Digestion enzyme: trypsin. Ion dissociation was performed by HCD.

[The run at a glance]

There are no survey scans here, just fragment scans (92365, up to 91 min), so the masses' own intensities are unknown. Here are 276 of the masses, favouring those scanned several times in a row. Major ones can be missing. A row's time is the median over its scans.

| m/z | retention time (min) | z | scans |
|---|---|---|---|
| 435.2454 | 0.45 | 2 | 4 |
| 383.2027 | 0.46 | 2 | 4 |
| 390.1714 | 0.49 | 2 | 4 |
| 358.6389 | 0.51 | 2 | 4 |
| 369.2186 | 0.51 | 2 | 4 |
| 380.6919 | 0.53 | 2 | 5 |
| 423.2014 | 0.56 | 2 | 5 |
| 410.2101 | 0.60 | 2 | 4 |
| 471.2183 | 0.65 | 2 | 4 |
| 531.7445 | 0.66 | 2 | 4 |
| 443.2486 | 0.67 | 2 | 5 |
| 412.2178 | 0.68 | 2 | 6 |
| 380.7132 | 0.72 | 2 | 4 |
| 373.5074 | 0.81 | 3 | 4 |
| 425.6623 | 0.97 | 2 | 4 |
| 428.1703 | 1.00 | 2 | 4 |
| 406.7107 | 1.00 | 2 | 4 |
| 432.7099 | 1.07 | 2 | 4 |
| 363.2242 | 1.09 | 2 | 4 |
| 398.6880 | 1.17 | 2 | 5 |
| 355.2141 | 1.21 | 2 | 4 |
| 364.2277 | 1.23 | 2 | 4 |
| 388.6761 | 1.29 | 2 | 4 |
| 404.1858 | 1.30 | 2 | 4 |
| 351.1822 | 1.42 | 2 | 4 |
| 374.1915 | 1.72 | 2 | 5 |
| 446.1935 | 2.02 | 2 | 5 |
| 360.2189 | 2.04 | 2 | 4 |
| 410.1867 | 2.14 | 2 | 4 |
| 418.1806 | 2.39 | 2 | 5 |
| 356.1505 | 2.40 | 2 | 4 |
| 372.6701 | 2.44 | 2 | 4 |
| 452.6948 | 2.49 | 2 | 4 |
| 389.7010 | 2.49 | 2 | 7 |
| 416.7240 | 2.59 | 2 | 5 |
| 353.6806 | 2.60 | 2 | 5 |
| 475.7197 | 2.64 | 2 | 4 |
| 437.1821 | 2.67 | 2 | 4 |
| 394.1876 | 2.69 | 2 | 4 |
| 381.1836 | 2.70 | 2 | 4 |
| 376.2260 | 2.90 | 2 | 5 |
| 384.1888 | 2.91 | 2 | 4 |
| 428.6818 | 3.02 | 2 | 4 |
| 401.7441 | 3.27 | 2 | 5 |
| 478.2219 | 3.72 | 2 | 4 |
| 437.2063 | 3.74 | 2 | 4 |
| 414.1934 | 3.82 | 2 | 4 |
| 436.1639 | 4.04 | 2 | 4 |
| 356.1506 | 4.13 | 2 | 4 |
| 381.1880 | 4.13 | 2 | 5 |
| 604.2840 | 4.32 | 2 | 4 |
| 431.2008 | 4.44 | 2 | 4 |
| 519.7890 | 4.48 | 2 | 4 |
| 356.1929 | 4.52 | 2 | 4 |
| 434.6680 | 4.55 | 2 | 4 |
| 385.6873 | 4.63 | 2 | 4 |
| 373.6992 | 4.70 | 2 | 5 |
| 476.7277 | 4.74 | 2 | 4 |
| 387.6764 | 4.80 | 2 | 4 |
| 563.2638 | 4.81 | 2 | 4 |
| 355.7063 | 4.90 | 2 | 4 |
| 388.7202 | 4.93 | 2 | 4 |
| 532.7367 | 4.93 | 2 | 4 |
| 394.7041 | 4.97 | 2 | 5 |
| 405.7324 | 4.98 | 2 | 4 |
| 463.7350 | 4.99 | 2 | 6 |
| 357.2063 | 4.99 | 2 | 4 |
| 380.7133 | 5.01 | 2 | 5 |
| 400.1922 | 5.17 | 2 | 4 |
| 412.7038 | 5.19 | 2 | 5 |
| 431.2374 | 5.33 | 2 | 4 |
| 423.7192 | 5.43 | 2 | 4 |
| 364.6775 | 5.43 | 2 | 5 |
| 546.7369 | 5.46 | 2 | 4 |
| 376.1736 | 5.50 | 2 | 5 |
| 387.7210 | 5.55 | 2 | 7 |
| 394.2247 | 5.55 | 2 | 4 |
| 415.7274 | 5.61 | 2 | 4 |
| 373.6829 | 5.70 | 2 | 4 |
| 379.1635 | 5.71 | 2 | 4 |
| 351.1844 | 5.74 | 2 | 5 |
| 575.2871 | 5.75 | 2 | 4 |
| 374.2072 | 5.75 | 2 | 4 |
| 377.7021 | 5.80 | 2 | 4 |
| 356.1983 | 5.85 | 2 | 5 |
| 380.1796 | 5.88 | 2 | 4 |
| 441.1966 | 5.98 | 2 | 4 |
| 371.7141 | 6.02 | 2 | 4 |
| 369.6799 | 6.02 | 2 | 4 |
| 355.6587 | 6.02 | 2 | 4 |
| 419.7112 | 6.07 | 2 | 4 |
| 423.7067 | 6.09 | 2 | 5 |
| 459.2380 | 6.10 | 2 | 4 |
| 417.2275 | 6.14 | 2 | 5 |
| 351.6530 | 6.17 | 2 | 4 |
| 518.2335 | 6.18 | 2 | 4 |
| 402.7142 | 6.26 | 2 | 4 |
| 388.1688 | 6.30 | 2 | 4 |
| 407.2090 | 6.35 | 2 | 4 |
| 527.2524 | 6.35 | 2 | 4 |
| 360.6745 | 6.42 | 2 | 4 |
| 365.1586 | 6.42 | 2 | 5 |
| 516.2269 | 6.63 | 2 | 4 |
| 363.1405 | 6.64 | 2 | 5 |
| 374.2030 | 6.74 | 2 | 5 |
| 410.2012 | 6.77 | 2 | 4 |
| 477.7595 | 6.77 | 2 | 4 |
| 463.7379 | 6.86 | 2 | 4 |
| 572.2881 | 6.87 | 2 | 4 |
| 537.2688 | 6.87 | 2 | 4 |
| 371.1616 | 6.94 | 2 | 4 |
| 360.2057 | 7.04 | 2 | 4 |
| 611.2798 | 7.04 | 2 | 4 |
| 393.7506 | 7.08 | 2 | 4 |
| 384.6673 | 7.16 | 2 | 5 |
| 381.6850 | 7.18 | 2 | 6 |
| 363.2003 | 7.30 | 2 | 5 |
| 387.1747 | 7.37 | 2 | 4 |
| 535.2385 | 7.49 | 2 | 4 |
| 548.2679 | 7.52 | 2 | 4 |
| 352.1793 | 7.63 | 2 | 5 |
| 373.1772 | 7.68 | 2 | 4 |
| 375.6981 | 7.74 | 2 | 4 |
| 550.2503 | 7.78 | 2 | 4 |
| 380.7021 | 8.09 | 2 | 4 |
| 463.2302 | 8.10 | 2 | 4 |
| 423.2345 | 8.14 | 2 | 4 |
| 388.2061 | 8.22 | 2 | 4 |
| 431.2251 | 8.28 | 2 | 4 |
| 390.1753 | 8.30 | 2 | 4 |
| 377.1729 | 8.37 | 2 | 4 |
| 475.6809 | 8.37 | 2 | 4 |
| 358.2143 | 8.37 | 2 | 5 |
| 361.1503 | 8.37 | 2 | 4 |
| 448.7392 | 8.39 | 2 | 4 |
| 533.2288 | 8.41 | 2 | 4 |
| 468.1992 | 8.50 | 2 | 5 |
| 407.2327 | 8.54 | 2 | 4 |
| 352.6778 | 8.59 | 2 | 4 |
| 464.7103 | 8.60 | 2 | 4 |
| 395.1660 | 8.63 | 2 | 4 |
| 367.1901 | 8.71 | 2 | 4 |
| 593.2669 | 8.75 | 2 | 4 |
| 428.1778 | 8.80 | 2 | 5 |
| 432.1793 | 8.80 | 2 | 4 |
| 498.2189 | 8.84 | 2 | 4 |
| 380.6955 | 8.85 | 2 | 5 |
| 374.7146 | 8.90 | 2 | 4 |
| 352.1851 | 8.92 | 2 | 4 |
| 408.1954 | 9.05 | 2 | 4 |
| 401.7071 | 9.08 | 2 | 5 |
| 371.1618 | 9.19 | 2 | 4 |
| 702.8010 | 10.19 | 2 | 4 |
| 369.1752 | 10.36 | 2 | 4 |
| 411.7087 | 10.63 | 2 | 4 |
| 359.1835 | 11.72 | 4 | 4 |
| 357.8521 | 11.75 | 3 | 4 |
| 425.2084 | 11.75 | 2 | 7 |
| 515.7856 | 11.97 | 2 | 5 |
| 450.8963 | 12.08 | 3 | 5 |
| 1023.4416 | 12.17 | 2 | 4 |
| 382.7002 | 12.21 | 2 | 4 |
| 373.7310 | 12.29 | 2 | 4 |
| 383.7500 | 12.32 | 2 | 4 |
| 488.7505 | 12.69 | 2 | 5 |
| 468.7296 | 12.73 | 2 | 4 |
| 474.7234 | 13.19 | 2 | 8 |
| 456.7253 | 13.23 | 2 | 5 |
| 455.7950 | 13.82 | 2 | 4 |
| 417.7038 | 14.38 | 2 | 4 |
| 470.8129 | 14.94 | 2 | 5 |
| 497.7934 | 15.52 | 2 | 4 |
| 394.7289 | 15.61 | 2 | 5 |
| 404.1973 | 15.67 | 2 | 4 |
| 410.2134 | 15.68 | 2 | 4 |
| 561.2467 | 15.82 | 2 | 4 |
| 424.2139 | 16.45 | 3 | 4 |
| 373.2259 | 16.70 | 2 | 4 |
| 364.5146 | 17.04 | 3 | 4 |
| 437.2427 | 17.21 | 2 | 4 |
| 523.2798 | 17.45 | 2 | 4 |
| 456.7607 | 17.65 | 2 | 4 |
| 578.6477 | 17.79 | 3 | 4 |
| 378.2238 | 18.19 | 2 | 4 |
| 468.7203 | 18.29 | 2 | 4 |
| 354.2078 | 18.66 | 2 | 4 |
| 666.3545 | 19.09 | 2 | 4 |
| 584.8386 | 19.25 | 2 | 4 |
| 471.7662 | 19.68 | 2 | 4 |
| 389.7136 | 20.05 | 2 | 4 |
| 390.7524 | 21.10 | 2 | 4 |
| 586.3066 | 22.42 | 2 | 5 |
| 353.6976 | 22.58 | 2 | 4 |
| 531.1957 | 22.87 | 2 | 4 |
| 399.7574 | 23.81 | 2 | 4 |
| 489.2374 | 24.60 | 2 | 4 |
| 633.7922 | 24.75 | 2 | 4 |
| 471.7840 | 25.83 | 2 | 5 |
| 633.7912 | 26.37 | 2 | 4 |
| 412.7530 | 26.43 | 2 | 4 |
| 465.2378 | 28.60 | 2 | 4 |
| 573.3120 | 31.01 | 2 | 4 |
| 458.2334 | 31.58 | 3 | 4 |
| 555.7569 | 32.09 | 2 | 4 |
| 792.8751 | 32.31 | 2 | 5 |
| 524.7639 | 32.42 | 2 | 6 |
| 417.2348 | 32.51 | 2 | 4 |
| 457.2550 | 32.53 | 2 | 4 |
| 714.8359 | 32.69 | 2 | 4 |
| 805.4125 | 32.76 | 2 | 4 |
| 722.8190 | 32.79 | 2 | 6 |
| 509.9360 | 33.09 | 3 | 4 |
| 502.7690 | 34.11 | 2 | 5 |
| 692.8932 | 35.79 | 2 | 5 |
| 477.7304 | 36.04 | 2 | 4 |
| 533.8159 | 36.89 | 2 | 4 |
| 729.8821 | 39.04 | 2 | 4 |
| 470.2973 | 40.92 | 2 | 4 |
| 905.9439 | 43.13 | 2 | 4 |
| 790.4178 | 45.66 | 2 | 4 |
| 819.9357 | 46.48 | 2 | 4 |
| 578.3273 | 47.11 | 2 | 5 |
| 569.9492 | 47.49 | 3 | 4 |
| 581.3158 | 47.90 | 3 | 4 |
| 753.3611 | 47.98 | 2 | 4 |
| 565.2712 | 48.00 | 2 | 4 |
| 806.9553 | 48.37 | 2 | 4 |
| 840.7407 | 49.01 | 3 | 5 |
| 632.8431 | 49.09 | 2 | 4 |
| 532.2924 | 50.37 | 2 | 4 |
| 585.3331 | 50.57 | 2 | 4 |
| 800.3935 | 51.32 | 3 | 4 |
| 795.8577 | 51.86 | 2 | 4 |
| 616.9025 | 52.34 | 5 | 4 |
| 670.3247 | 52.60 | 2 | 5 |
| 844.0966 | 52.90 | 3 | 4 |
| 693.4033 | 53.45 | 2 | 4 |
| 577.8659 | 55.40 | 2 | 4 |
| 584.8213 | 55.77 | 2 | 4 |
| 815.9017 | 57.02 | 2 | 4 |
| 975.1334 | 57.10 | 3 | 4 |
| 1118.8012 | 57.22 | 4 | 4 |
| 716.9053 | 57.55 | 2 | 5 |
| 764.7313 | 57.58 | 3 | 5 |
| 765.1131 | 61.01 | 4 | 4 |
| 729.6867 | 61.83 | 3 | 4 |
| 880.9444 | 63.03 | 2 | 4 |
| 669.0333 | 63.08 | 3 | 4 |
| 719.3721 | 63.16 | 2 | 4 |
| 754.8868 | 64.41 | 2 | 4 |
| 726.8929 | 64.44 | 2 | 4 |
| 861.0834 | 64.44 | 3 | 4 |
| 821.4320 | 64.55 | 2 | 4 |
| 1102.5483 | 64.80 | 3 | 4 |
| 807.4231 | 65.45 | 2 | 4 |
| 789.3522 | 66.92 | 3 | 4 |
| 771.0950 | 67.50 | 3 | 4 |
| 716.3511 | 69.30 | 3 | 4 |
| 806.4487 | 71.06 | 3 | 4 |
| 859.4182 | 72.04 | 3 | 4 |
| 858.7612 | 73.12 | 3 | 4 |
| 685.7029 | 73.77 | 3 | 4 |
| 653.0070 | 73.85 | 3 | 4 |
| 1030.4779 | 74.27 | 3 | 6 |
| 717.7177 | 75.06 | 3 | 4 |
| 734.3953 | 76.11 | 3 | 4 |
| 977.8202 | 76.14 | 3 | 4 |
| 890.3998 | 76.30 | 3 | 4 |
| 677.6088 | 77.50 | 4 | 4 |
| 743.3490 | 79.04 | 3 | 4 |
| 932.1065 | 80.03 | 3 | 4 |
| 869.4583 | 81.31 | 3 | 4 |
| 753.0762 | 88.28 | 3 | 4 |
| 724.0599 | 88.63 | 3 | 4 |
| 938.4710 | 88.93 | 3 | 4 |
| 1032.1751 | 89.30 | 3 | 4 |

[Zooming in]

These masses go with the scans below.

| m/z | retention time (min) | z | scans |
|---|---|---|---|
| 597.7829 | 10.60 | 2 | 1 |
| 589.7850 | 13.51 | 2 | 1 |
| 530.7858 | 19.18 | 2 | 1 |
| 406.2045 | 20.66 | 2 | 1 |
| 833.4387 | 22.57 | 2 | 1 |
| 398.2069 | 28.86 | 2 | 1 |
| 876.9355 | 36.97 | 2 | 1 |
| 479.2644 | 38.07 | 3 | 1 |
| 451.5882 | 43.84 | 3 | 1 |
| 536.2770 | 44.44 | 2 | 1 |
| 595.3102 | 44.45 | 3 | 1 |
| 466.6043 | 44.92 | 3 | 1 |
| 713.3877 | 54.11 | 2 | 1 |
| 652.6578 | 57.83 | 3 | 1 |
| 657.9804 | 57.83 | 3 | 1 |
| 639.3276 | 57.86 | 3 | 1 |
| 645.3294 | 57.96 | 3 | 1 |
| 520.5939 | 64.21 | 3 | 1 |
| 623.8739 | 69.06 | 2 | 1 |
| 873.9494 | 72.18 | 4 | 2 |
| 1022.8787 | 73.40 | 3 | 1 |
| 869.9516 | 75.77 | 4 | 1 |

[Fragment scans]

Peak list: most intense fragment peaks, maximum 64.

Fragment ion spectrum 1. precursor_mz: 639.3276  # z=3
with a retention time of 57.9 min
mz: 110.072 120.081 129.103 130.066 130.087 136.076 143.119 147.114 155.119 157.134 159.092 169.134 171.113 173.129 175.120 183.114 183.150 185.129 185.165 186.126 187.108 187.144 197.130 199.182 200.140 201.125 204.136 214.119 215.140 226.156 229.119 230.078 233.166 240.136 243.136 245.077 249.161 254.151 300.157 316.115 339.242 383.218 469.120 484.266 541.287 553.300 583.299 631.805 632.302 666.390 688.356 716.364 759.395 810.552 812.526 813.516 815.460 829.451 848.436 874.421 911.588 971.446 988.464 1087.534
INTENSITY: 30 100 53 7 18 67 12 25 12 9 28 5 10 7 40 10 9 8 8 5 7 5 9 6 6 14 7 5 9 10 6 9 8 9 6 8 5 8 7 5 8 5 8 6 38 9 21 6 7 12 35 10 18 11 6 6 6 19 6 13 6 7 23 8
Peak labels: y1 (175.120); y3 (383.218); y4 (484.266); y5 (541.287); y6 (688.356); y7 (759.395); y8 (874.421); y9 (988.464); y10 (1087.534); b2 (185.129); b6 (553.300); b7 (666.390); b8 (829.451); y9-NH3 (971.446); b3-H2O (254.151); a2 (157.134); int SL-CO (173.129); int SL-H2O (183.114); int VN-CO (186.126); int SL (201.125); int VN (214.119); int ND (230.078); immonium H (110.072); immonium F (120.081); immonium Y (136.076)
Proposed sequence: LASLAD[Dehydrated]LYVNDAFGTAHR
Assignment confidence: 0.50
Other contenders: LAS[Dehydrated]LADLYVNDAFGTAHR - 0.40

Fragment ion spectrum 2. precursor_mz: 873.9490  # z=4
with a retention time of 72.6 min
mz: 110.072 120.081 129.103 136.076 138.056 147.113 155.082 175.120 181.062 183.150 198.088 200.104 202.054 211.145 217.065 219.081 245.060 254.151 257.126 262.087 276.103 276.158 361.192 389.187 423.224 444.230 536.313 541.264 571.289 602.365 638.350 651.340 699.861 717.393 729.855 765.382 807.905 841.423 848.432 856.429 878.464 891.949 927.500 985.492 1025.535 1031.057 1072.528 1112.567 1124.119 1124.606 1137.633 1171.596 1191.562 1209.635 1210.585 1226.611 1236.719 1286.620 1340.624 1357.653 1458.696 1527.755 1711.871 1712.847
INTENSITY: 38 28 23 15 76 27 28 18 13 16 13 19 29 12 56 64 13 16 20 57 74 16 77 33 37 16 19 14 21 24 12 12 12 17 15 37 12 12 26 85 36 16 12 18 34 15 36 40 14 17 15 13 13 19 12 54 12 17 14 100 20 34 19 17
Peak labels: y1 (175.120); y6 (602.365); y7 (717.393); y8 (848.432); y9 (985.492); y10 (1072.528); y11 (1171.596); y12 (1286.620); y13 (1357.653); y14 (1458.696); y14++ (729.855); y16++ (807.905); y17++ (856.429); y18++ (891.949); b2 (262.087); b5 (571.289); b12++ (699.861); y13-NH3 (1340.624); b2-CH4SO (198.088); b2-NH3 (245.060); int PGV (254.151); int PGVTAD (541.264); immonium H (110.072); immonium Y (136.076)
Proposed sequence: M[Oxidation]NPLVSVLHLYDVVNAPGVTADVSHMDTGAVVR
Assignment confidence: 0.75
Other contenders: none

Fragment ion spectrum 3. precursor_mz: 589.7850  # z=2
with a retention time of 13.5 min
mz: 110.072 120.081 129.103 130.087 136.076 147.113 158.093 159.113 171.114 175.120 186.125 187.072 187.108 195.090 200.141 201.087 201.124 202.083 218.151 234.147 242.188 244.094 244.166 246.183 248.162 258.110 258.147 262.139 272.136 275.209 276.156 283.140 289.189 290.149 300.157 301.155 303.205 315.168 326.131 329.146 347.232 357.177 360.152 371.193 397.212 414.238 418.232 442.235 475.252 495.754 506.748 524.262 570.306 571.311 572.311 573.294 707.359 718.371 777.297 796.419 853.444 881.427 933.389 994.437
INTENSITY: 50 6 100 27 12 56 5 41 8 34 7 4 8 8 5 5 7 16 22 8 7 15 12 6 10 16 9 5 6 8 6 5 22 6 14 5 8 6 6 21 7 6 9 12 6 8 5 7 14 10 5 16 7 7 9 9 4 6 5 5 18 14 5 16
Peak labels: y1 (147.113); y2 (246.183); y3 (303.205); y8 (796.419); y9 (853.444); y10++ (495.754); y11++ (524.262); b3 (326.131); b8 (777.297); b10 (933.389); y1-H2O (129.103); y1-NH3 (130.087); immonium H (110.072); immonium Y (136.076)
Proposed sequence: MGHGSSYGVGVK
Assignment confidence: 0.99
Other contenders: none

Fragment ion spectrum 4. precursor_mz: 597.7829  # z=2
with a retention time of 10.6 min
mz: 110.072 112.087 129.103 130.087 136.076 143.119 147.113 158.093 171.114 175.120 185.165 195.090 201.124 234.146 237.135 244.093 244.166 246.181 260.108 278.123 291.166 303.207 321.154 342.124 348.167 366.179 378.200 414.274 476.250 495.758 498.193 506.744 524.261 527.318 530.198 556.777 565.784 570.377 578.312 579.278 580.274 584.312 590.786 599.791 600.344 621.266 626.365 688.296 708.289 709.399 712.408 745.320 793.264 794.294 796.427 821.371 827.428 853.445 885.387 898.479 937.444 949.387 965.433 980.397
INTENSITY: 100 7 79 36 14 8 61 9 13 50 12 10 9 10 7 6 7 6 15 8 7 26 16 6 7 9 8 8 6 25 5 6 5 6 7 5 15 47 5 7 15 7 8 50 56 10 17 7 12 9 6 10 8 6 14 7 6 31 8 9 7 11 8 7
Compared with scan 3, this peptide measures about 16.00 Da heavier. The peaks in common include that scan's y1, y2, y3, y8, y9, y10++ and y11++. Shifted by that mass: scan 3's b3 to 342.124, b10 to 949.387.
Peak labels: y1 (147.113); y2 (246.181); y3 (303.207); y7 (709.399); y8 (796.427); y9 (853.445); y10++ (495.758); y11++ (524.261); b3 (342.124); b10 (949.387); y1-H2O (129.103); y1-NH3 (130.087); b10-CH4SO (885.387); parent-CH4SO++ (565.784); immonium H (110.072); immonium Y (136.076)
Proposed sequence: M[Oxidation]GHGSSYGVGVK
Assignment confidence: 0.99
Other contenders: none

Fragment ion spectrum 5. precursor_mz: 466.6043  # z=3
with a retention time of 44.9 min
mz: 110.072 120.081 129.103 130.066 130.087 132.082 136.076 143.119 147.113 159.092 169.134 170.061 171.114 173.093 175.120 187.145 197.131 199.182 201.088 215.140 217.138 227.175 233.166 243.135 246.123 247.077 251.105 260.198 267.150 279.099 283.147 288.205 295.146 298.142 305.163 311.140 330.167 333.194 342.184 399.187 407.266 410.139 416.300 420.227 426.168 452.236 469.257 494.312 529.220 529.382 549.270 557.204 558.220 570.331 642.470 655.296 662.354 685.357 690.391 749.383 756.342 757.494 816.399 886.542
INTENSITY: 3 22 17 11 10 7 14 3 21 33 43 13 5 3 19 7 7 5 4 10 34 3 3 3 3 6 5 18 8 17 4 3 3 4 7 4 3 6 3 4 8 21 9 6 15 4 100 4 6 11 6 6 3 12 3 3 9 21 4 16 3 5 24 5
Peak labels: y1 (147.113); y3 (416.300); y4 (529.382); y5 (642.470); y6 (757.494); y7 (886.542); b4 (399.187); b7 (756.342); y1-H2O (129.103); y1-NH3 (130.087); a2 (171.114)
Proposed sequence: TPAEIEDIILRK
Assignment confidence: 0.90
Other contenders: none

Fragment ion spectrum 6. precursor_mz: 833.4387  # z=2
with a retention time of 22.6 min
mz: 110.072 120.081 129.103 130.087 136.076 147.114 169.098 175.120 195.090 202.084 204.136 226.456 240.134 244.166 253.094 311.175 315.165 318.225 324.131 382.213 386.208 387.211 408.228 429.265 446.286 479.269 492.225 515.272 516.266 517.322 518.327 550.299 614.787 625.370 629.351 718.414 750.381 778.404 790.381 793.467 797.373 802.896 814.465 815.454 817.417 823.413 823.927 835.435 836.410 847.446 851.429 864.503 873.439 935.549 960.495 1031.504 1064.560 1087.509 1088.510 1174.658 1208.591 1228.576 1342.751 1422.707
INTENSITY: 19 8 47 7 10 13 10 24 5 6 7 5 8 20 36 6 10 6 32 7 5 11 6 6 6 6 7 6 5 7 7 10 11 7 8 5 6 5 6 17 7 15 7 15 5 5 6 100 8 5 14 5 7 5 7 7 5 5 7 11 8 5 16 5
Peak labels: y1 (147.114); y2 (244.166); y7 (625.370); y9 (793.467); y10 (864.503); y11 (935.549); y14 (1174.658); y16 (1342.751); b2 (253.094); b3 (324.131); b5 (492.225); b10 (873.439); b17 (1422.707); y1-H2O (129.103); y1-NH3 (130.087); int APA (240.134); int APAA (311.175); int PAAAA (382.213); int PAPAA (408.228); immonium H (110.072)
Proposed sequence: DHAPAPAAAAPAPAAAAPK
Assignment confidence: 0.99
Other contenders: none

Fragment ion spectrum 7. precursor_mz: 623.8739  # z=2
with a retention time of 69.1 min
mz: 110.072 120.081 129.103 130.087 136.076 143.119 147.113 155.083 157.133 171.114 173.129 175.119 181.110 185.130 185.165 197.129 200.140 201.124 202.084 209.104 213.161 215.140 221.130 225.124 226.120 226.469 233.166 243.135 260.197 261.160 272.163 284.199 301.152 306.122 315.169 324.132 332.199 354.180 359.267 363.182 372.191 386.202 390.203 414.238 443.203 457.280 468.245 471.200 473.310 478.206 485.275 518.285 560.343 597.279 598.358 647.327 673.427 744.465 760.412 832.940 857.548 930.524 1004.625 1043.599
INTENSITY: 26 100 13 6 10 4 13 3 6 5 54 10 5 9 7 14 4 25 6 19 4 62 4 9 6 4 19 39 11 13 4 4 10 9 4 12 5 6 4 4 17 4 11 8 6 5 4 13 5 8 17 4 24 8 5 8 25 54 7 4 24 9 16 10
Peak labels: y1 (147.113); y2 (260.197); y3 (359.267); y4 (473.310); y5 (560.343); y6 (673.427); y7 (744.465); y8 (857.548); y9 (1004.625); b2 (243.135); b3 (390.203); y1-H2O (129.103); y1-NH3 (130.087); y5-NH3++ (272.163); b2-H2O (225.124); b3-H2O (372.191); b4-H2O (485.275); a2 (215.140); int LA-CO (157.133); int IS-CO (173.129); int LA (185.130); int VL-CO (185.165); int IS (201.124); int SN (202.084); int VL (213.161); int LF-CO (233.166); int LF (261.160); int SNV (301.152); int ISN (315.169); int FLA (332.199); int AISN (386.202); int ISNV (414.238); immonium F (120.081)
Proposed sequence: ELFLAISNVLK
Assignment confidence: 0.99
Other contenders: none

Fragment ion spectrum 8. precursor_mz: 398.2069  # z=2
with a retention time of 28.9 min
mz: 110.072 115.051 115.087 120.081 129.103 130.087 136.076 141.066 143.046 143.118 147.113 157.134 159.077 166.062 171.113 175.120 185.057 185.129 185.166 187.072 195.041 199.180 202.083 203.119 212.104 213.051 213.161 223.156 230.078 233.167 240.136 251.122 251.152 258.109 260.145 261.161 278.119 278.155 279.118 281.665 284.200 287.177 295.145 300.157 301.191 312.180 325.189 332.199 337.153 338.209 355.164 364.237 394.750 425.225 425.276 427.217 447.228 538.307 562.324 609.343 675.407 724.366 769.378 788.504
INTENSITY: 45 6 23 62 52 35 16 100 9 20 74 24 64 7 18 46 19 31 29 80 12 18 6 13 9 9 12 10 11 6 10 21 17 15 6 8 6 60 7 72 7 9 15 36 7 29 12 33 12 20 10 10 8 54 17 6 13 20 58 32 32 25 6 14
Peak labels: y1 (147.113); y2 (278.155); y3 (425.225); y4 (538.307); y5 (609.343); y6 (724.366); b2 (187.072); b3 (258.109); y1-H2O (129.103); y1-NH3 (130.087); y2-H2O (260.145); a2 (159.077); int DAI (300.157); int AIF (332.199); int DAIF (447.228); immonium F (120.081)
Proposed sequence: ADAIFMK
Assignment confidence: 0.99
Other contenders: none

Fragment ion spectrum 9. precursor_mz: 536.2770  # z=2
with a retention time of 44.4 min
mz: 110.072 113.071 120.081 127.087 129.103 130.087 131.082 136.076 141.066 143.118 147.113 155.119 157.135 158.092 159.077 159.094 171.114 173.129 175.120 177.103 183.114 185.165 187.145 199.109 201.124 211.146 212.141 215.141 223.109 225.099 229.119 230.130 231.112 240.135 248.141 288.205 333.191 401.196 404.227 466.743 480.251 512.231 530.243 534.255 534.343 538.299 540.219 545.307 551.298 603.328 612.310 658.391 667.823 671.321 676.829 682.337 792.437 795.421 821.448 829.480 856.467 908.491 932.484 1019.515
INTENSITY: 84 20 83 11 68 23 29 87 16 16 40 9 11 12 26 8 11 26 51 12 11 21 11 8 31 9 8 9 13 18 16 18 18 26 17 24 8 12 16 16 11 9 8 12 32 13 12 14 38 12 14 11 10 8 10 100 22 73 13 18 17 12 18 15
Peak labels: y1 (175.120); y5 (545.307); y6 (658.391); y7 (821.448); y8 (908.491); y1-NH3 (158.092); a2 (223.109); immonium Y (136.076)
Proposed sequence: YSYLDVVGR
Assignment confidence: 0.90
Other contenders: none

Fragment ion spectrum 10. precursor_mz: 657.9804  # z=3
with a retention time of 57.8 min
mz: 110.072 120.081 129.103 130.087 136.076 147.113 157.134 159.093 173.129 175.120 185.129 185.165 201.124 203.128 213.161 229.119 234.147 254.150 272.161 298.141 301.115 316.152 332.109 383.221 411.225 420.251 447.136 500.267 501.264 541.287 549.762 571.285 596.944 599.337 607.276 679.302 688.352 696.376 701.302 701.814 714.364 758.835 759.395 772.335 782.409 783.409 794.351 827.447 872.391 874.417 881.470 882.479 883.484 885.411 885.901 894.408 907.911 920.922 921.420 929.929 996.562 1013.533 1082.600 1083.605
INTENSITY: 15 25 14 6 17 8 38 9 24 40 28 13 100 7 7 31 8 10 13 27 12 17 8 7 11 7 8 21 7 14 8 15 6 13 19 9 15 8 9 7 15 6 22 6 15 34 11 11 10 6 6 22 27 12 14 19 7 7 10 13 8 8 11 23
Peak labels: y1 (175.120); y3 (383.221); y5 (541.287); y6 (688.352); y7 (759.395); y8 (874.417); y13++ (758.835); y14++ (794.351); y16++ (894.408); y17++ (929.929); b2 (185.129); b3 (272.161); b8 (885.411); y16-NH3++ (885.901); y17-H2O++ (920.922); y17-NH3++ (921.420); b3-H2O (254.150); a2 (157.134); int NDA (301.115); immonium H (110.072); immonium F (120.081); immonium Y (136.076)
Proposed sequence: LASLADLYVNDAFGTAHR, carrying a calcium ion in place of two protons (+37.947 Da) at an undetermined site
Assignment confidence: 0.90
Other contenders: none

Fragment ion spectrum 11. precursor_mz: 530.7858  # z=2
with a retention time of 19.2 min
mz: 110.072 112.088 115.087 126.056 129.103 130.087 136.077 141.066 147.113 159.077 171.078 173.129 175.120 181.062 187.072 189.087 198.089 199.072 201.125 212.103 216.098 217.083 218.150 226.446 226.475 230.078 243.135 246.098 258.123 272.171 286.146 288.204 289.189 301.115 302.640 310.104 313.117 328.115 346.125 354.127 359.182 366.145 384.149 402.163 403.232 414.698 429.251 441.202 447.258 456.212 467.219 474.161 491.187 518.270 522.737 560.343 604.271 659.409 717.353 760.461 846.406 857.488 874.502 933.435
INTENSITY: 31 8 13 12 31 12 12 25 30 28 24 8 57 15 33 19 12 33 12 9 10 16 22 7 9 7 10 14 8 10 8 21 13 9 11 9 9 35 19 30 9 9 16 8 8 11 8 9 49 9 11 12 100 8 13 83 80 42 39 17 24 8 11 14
Peak labels: y1 (147.113); y2 (218.150); y3 (289.189); y5 (447.258); y6 (560.343); y7 (659.409); y8 (760.461); y9 (874.502); b2 (187.072); b3 (301.115); b4 (402.163); y1-H2O (129.103); y1-NH3 (130.087); y2-NH3 (201.125); y5-H2O (429.251); b4-H2O (384.149); a2 (159.077)
Proposed sequence: ADNTVLGTAAK
Assignment confidence: 0.99
Other contenders: none

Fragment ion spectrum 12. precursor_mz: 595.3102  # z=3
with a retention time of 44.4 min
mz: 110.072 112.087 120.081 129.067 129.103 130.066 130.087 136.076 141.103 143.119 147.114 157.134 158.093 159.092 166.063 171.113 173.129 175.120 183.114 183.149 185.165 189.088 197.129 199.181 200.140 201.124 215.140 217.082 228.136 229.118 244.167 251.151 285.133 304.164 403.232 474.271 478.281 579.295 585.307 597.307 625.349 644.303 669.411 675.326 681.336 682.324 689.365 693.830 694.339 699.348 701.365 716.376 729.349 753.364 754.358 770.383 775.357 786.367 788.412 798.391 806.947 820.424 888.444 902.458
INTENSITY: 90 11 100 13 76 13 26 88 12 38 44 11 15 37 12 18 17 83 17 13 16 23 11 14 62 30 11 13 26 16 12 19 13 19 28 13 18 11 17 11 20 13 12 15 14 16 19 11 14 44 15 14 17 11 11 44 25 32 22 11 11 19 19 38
Peak labels: -
Proposed sequence: no confident match

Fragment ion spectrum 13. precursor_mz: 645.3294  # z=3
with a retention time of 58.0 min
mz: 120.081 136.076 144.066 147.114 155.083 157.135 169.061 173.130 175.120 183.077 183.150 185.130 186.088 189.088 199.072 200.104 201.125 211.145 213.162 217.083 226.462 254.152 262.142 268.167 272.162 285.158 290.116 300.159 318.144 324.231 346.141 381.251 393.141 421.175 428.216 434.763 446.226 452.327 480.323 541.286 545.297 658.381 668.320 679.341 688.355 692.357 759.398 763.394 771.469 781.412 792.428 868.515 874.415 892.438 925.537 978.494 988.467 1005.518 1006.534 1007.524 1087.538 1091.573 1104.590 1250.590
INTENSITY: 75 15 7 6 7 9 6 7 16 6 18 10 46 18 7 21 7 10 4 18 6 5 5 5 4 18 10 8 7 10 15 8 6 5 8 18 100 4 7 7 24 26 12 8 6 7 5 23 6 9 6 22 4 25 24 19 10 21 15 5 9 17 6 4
Compared with scan 10, the neutral mass is about 37.95 Da lighter. Recurring here: scan 10's b2, b3, y1, y5, y6, y7 and y8.
Peak labels: y1 (175.120); y5 (541.286); y6 (688.355); y7 (759.398); y8 (874.415); y9 (988.467); y10 (1087.538); y11 (1250.590); b2 (185.130); b3 (272.162); y5-H2O++ (262.142); b3-H2O (254.152); a2 (157.135); int LAD (300.159); immonium F (120.081); immonium Y (136.076)
Proposed sequence: LASLADLYVNDAFGTAHR
Assignment confidence: 0.99
Other contenders: none
Further peaks fit a co-eluting peptide: AQLGEIFELDR, charge 2, m/z 645.84; its peaks: b2 (200.104); y5 (679.341); y6 (792.428); y8 (978.494); y9 (1091.573)

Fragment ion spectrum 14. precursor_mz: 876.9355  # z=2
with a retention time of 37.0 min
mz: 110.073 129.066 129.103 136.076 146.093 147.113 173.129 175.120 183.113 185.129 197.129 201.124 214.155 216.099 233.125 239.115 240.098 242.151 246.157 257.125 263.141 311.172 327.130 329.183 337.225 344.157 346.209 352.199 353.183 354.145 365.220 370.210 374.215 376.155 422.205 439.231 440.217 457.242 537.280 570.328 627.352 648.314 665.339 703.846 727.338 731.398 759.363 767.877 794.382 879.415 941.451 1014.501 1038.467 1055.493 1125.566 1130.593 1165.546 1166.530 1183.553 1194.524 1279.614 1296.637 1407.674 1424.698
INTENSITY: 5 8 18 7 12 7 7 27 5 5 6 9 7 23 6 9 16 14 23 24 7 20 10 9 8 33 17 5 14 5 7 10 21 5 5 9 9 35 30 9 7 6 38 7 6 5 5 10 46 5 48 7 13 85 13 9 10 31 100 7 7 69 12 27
Peak labels: y1 (175.120); y2 (246.157); y3 (374.215); y4 (537.280); y5 (665.339); y6 (794.382); y7 (941.451); y8 (1055.493); y9 (1183.553); y10 (1296.637); y11 (1424.698); b2 (201.124); b3 (329.183); b4 (457.242); b5 (570.328); y5-NH3 (648.314); y8-NH3 (1038.467); y9-H2O (1165.546); y9-NH3 (1166.530); y10-NH3 (1279.614); y11-NH3 (1407.674); y11-H2O++ (703.846); y12-H2O++ (767.877); b2-H2O (183.113); b3-H2O (311.172); b4-H2O (439.231); b4-NH3 (440.217); a2 (173.129); int QL-CO (214.155); int SQ (216.099); int QL (242.151); int QQ (257.125); int SQQ (344.157); int QQL (370.210); immonium Y (136.076)
Proposed sequence: ISQQLQNFEQYQAR
Assignment confidence: 0.99
Other contenders: none

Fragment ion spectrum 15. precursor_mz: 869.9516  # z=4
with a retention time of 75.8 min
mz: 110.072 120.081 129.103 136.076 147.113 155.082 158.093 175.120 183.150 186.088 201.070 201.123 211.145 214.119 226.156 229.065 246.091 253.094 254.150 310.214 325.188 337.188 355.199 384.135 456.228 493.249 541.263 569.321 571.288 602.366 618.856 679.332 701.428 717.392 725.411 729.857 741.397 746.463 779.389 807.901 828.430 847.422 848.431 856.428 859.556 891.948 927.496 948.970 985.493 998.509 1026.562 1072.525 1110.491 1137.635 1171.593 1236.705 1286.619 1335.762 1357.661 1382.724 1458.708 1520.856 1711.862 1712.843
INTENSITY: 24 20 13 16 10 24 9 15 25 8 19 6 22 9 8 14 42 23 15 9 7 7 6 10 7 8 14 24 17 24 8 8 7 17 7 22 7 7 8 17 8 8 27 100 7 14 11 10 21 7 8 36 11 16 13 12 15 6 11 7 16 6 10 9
Peak labels: y1 (175.120); y6 (602.366); y7 (717.392); y8 (848.431); y9 (985.493); y9++ (493.249); y10 (1072.525); y11 (1171.593); y12 (1286.619); y13 (1357.661); y13++ (679.332); y14 (1458.708); y14++ (729.857); y15++ (779.389); y16++ (807.901); y17 (1711.862); y17++ (856.428); y17+++ (571.288); y18++ (891.948); y19++ (948.970); y20++ (998.509); b2 (246.091); b4 (456.228); b7 (741.397); b12 (1382.724); y1-NH3 (158.093); y17-H2O++ (847.422); b2-NH3 (229.065); int PG (155.082); int PL-CO (183.150); int NA (186.088); int VT (201.123); int PL (211.145); int VN (214.119); int PGV (254.150); int PLV (310.214); int NPL (325.188); int PGVT (355.199); int HMD (384.135); int PGVTAD (541.263); immonium H (110.072); immonium Y (136.076)
Proposed sequence: MNPLVSVLHLYDVVNAPGVTADVSHMDTGAVVR
Assignment confidence: 0.75
Other contenders: none

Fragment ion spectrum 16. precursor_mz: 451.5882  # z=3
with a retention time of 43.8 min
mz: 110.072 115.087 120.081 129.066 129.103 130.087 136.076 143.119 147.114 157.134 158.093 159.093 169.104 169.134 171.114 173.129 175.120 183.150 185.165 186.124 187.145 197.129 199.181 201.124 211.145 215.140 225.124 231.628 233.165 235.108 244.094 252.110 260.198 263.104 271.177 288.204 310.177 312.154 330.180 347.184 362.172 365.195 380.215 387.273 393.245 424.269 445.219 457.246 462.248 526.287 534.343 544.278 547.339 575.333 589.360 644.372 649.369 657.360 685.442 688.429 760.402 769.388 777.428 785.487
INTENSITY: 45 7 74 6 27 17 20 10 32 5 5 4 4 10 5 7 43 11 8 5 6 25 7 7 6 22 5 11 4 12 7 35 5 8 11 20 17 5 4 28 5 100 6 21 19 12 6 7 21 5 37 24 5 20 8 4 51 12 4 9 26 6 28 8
Peak labels: y1 (175.120); y2 (288.204); y3 (387.273); y4 (534.343); y5 (649.369); y6 (777.428); b2 (252.110); b3 (365.195); b4 (462.248); b4++ (231.628); b5 (575.333); y1-NH3 (158.093); y2-NH3 (271.177); y6-NH3 (760.402); y6-H2O++ (380.215); b3-H2O (347.184); b4-NH3 (445.219); a5 (547.339); int IP-CO (183.150); int IP (211.145); int DF-CO (235.108); int QD (244.094); int DF (263.104); int DFV (362.172); immonium H (110.072); immonium F (120.081)
Proposed sequence: HNIPIQDFVIR isolated at M+1
Assignment confidence: 0.50
Other contenders: HNIPLQDFVIR isolated at M+1 - 0.50

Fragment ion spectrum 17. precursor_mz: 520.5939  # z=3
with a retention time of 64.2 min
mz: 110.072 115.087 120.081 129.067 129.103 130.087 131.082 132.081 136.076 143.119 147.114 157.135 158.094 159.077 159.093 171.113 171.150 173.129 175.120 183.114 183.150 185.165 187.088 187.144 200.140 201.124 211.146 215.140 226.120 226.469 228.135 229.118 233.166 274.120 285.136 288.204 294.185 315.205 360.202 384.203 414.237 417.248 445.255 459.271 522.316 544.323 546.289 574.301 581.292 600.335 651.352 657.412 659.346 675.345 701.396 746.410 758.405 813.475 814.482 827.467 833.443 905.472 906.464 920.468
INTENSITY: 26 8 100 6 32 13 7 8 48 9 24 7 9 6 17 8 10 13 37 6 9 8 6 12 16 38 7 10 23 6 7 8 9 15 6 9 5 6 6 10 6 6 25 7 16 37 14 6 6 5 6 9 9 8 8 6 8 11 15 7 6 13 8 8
Peak labels: y1 (175.120); y2 (288.204); y3 (417.248); y4 (546.289); y6 (746.410); y7 (833.443); y8 (920.468); y1-NH3 (158.094); a2 (274.120); immonium W (159.093)
Proposed sequence: DWPQISSSLEEIR
Assignment confidence: 0.90
Other contenders: none

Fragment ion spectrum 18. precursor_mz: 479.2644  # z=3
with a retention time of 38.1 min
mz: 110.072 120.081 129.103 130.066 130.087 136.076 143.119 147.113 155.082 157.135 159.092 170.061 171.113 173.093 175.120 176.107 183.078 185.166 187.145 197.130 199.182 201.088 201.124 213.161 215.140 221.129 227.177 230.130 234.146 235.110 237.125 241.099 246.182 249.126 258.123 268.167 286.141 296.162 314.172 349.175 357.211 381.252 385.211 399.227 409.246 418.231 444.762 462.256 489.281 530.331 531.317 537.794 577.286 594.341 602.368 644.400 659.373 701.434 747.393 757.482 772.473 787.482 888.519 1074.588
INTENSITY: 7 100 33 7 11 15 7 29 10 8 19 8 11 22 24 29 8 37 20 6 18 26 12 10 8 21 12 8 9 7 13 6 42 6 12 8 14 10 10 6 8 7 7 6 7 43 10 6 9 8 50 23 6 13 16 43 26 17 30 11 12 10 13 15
Peak labels: y1 (175.120); y4 (530.331); y5 (659.373); y6 (787.482); y7 (888.519); y7++ (444.762); y9 (1074.588); y9++ (537.794); y10++ (594.341); b2 (249.126); a2 (221.129); immonium F (120.081)
Proposed sequence: FTLGETKEELLR
Assignment confidence: 0.99
Other contenders: none
Further peaks fit a co-eluting peptide: EAILIGDVK, charge 2, m/z 479.28; its peaks: y1 (147.113); b2 (201.088); y2 (246.182); b3 (314.172); y4 (418.231); y5 (531.317); y6 (644.400); y7 (757.482)

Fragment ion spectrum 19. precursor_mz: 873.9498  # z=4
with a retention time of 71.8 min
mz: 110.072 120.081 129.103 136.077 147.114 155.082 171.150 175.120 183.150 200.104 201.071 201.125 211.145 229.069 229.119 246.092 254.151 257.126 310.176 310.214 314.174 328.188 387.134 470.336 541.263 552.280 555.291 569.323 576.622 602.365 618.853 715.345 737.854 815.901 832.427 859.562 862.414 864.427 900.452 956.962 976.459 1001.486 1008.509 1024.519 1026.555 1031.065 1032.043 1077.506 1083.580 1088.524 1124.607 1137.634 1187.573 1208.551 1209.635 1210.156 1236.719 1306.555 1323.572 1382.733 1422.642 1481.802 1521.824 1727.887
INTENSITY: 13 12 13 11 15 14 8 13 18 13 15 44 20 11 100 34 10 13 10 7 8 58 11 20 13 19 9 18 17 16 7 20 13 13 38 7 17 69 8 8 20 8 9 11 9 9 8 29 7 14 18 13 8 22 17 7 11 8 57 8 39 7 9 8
Peak labels: y1 (175.120); y6 (602.365); y8 (864.427); y9 (1001.486); y10 (1088.524); y11 (1187.573); y14++ (737.854); y16++ (815.901); y17+++ (576.622); y19++ (956.962); b2 (246.092); b5 (555.291); b12 (1382.733); b13 (1481.802); y10-CH4SO (1024.519); b2-NH3 (229.069); int PGV (254.151); int PLV (310.214); int DVV (314.174); int PGVTAD (541.263); immonium H (110.072); immonium Y (136.077)
Proposed sequence: MNPLVSVLHLYDVVNAPGVTADVSHM[Oxidation]DTGAVVR
Assignment confidence: 0.30
Other contenders: MNPLVSVLHLYDVVNAPGVTADVSH[Oxidation]MDTGAVVR - 0.10

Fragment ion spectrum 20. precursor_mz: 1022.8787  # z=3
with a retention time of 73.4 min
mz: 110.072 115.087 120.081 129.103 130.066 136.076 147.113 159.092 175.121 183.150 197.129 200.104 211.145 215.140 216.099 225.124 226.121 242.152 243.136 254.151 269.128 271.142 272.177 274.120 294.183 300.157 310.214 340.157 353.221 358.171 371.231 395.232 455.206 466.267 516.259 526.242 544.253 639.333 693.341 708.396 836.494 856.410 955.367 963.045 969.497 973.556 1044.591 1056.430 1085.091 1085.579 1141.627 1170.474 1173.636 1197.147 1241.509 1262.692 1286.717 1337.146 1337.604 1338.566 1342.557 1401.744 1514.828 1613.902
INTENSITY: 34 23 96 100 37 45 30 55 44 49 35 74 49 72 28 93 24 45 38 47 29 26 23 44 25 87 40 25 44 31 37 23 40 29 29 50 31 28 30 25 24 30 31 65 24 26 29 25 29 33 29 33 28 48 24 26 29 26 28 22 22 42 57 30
Peak labels: y1 (147.113); y3 (395.232); y4 (466.267); y6 (708.396); y7 (836.494); y8 (973.556); y9 (1044.591); y10 (1173.636); y11 (1286.717); y12 (1401.744); y13 (1514.828); y14 (1613.902); y17++ (963.045); y19++ (1085.091); y20++ (1141.627); b3 (200.104); b4 (271.142); b5 (358.171); b6 (544.253); y1-H2O (129.103); y4-NH3++ (225.124); y21-NH3++ (1197.147); b6-H2O (526.242); b7-H2O (639.333); a2 (115.087); a6 (516.259); int TL-H2O (197.129); int TL (215.140); int GAS (216.099); int IQ (242.152); int LE (243.136); int SW (274.120); int KLE-H2O (353.221); int KLE (371.231); immonium H (110.072); immonium F (120.081); immonium W (159.092)
Proposed sequence: AAGASWIQLDEPTLVLDLEAHKLEAFTK
Assignment confidence: 0.99
Other contenders: none

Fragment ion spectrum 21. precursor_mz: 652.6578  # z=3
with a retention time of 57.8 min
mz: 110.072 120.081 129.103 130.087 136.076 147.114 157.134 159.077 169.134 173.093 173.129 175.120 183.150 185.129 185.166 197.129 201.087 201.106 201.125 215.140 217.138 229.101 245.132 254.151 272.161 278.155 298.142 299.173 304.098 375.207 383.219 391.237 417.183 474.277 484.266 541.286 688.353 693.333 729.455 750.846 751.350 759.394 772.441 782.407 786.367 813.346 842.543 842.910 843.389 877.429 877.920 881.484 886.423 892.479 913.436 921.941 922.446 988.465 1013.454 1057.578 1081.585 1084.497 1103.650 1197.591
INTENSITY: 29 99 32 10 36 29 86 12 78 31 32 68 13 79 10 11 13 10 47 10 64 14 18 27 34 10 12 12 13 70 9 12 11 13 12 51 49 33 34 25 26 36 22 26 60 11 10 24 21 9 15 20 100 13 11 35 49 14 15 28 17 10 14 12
Compared with scan 13, the neutral mass is about 21.99 Da heavier. The peaks in common include scan 13's b2, b3, y1, y5, y6, y7 and y9.
Peak labels: y1 (175.120); y3 (383.219); y4 (484.266); y5 (541.286); y6 (688.353); y7 (759.394); y9 (988.465); y13++ (750.846); y14++ (786.367); y15++ (842.910); y16++ (886.423); y17++ (921.941); b2 (185.129); b3 (272.161); b11 (1197.591); y16-H2O++ (877.429); y16-NH3++ (877.920); y17-NH3++ (913.436); b3-H2O (254.151); a2 (157.134); int AS (159.077); int TA (173.093); int SL-CO (173.129); int SL (201.125); immonium H (110.072); immonium F (120.081); immonium Y (136.076); y13++ 13C (751.350); y17++ 13C (922.446)
Proposed sequence: LASLADLYVNDAFGTAHR and a sodium ion in place of a proton (+21.982 Da), position not fixed by the fragments
Assignment confidence: 0.90
Other contenders: none

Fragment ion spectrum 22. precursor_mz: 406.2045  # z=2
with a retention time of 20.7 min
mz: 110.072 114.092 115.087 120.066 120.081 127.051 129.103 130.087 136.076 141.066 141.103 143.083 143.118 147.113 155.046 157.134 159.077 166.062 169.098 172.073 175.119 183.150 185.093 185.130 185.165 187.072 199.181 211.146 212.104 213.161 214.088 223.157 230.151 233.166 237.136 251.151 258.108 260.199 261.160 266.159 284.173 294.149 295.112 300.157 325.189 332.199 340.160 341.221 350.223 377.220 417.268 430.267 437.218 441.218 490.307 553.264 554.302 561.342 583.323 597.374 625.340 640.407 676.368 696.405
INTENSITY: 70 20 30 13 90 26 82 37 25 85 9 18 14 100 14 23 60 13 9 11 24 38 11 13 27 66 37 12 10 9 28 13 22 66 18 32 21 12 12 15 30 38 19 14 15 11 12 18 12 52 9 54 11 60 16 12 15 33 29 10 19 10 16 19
Against scan 8, this peptide measures about 16.00 Da heavier. Recurring here: that scan's b2, b3 and y1. Shifted by that mass: scan 8's y2 to 294.149, y3 to 441.218, y4 to 554.302, y5 to 625.340.
Peak labels: y1 (147.113); y2 (294.149); y3 (441.218); y4 (554.302); y5 (625.340); b2 (187.072); b3 (258.108); y1-H2O (129.103); y1-NH3 (130.087); y2-CH4SO (230.151); y3-CH4SO (377.220); y4-CH4SO (490.307); y5-CH4SO (561.342); y6-CH4SO (676.368); a2 (159.077); int DAI (300.157); int AIF (332.199); immonium F (120.081)
Proposed sequence: ADAIFM[Oxidation]K
Assignment confidence: 0.98
Other contenders: none

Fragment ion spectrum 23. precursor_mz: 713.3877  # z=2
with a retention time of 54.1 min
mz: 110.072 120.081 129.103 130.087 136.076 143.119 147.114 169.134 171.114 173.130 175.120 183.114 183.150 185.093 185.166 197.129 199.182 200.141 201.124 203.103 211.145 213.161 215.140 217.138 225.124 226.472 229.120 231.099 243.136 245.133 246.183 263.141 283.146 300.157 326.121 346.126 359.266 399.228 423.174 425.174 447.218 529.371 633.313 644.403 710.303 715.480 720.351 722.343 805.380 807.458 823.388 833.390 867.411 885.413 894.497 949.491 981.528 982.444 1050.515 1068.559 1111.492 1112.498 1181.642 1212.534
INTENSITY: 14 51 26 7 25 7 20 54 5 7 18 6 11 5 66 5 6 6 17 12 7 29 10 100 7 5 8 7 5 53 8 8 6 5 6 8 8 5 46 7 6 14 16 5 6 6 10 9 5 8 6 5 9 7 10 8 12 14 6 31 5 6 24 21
Peak labels: y1 (147.114); y2 (246.183); y3 (359.266); y5 (529.371); y6 (644.403); y7 (807.458); y8 (894.497); y9 (981.528); y10 (1068.559); y11 (1181.642); b2 (245.133); y1-H2O (129.103); y1-NH3 (130.087); a2 (217.138); int DGLI (399.228); immonium Y (136.076)
Proposed sequence: IMLSSSYDGLIVK
Assignment confidence: 0.99
Other contenders: none

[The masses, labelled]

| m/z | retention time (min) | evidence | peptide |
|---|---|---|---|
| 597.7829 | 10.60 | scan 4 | M[Oxidation]GHGSSYGVGVK |
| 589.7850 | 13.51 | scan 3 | MGHGSSYGVGVK |
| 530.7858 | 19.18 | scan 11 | ADNTVLGTAAK |
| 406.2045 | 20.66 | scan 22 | ADAIFM[Oxidation]K |
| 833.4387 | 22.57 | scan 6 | DHAPAPAAAAPAPAAAAPK |
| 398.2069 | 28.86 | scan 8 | ADAIFMK |
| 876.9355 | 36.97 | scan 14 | ISQQLQNFEQYQAR |
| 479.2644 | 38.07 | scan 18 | FTLGETKEELLR |
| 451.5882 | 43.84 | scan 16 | HNIPIQDFVIR isolated at M+1 (I or L uncertain) |
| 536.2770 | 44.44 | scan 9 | YSYLDVVGR |
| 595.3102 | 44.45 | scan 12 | unknown |
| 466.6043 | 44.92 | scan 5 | TPAEIEDIILRK |
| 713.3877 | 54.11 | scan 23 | IMLSSSYDGLIVK |
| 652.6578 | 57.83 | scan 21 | LASLADLYVNDAFGTAHR with a sodium ion in place of a proton (+21.982 Da); the site is not settled |
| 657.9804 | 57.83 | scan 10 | LASLADLYVNDAFGTAHR with a calcium ion in place of two protons (+37.947 Da); the site is not settled |
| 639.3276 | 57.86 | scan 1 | LASLAD[Dehydrated]LYVNDAFGTAHR (site uncertain) |
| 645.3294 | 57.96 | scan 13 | LASLADLYVNDAFGTAHR |
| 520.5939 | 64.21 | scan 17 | DWPQISSSLEEIR |
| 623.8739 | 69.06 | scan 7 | ELFLAISNVLK |
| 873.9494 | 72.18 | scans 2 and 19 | M[Oxidation]NPLVSVLHLYDVVNAPGVTADVSHMDTGAVVR (uncertain) |
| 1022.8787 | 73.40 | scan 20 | AAGASWIQLDEPTLVLDLEAHKLEAFTK |
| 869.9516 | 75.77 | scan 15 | MNPLVSVLHLYDVVNAPGVTADVSHMDTGAVVR (uncertain) |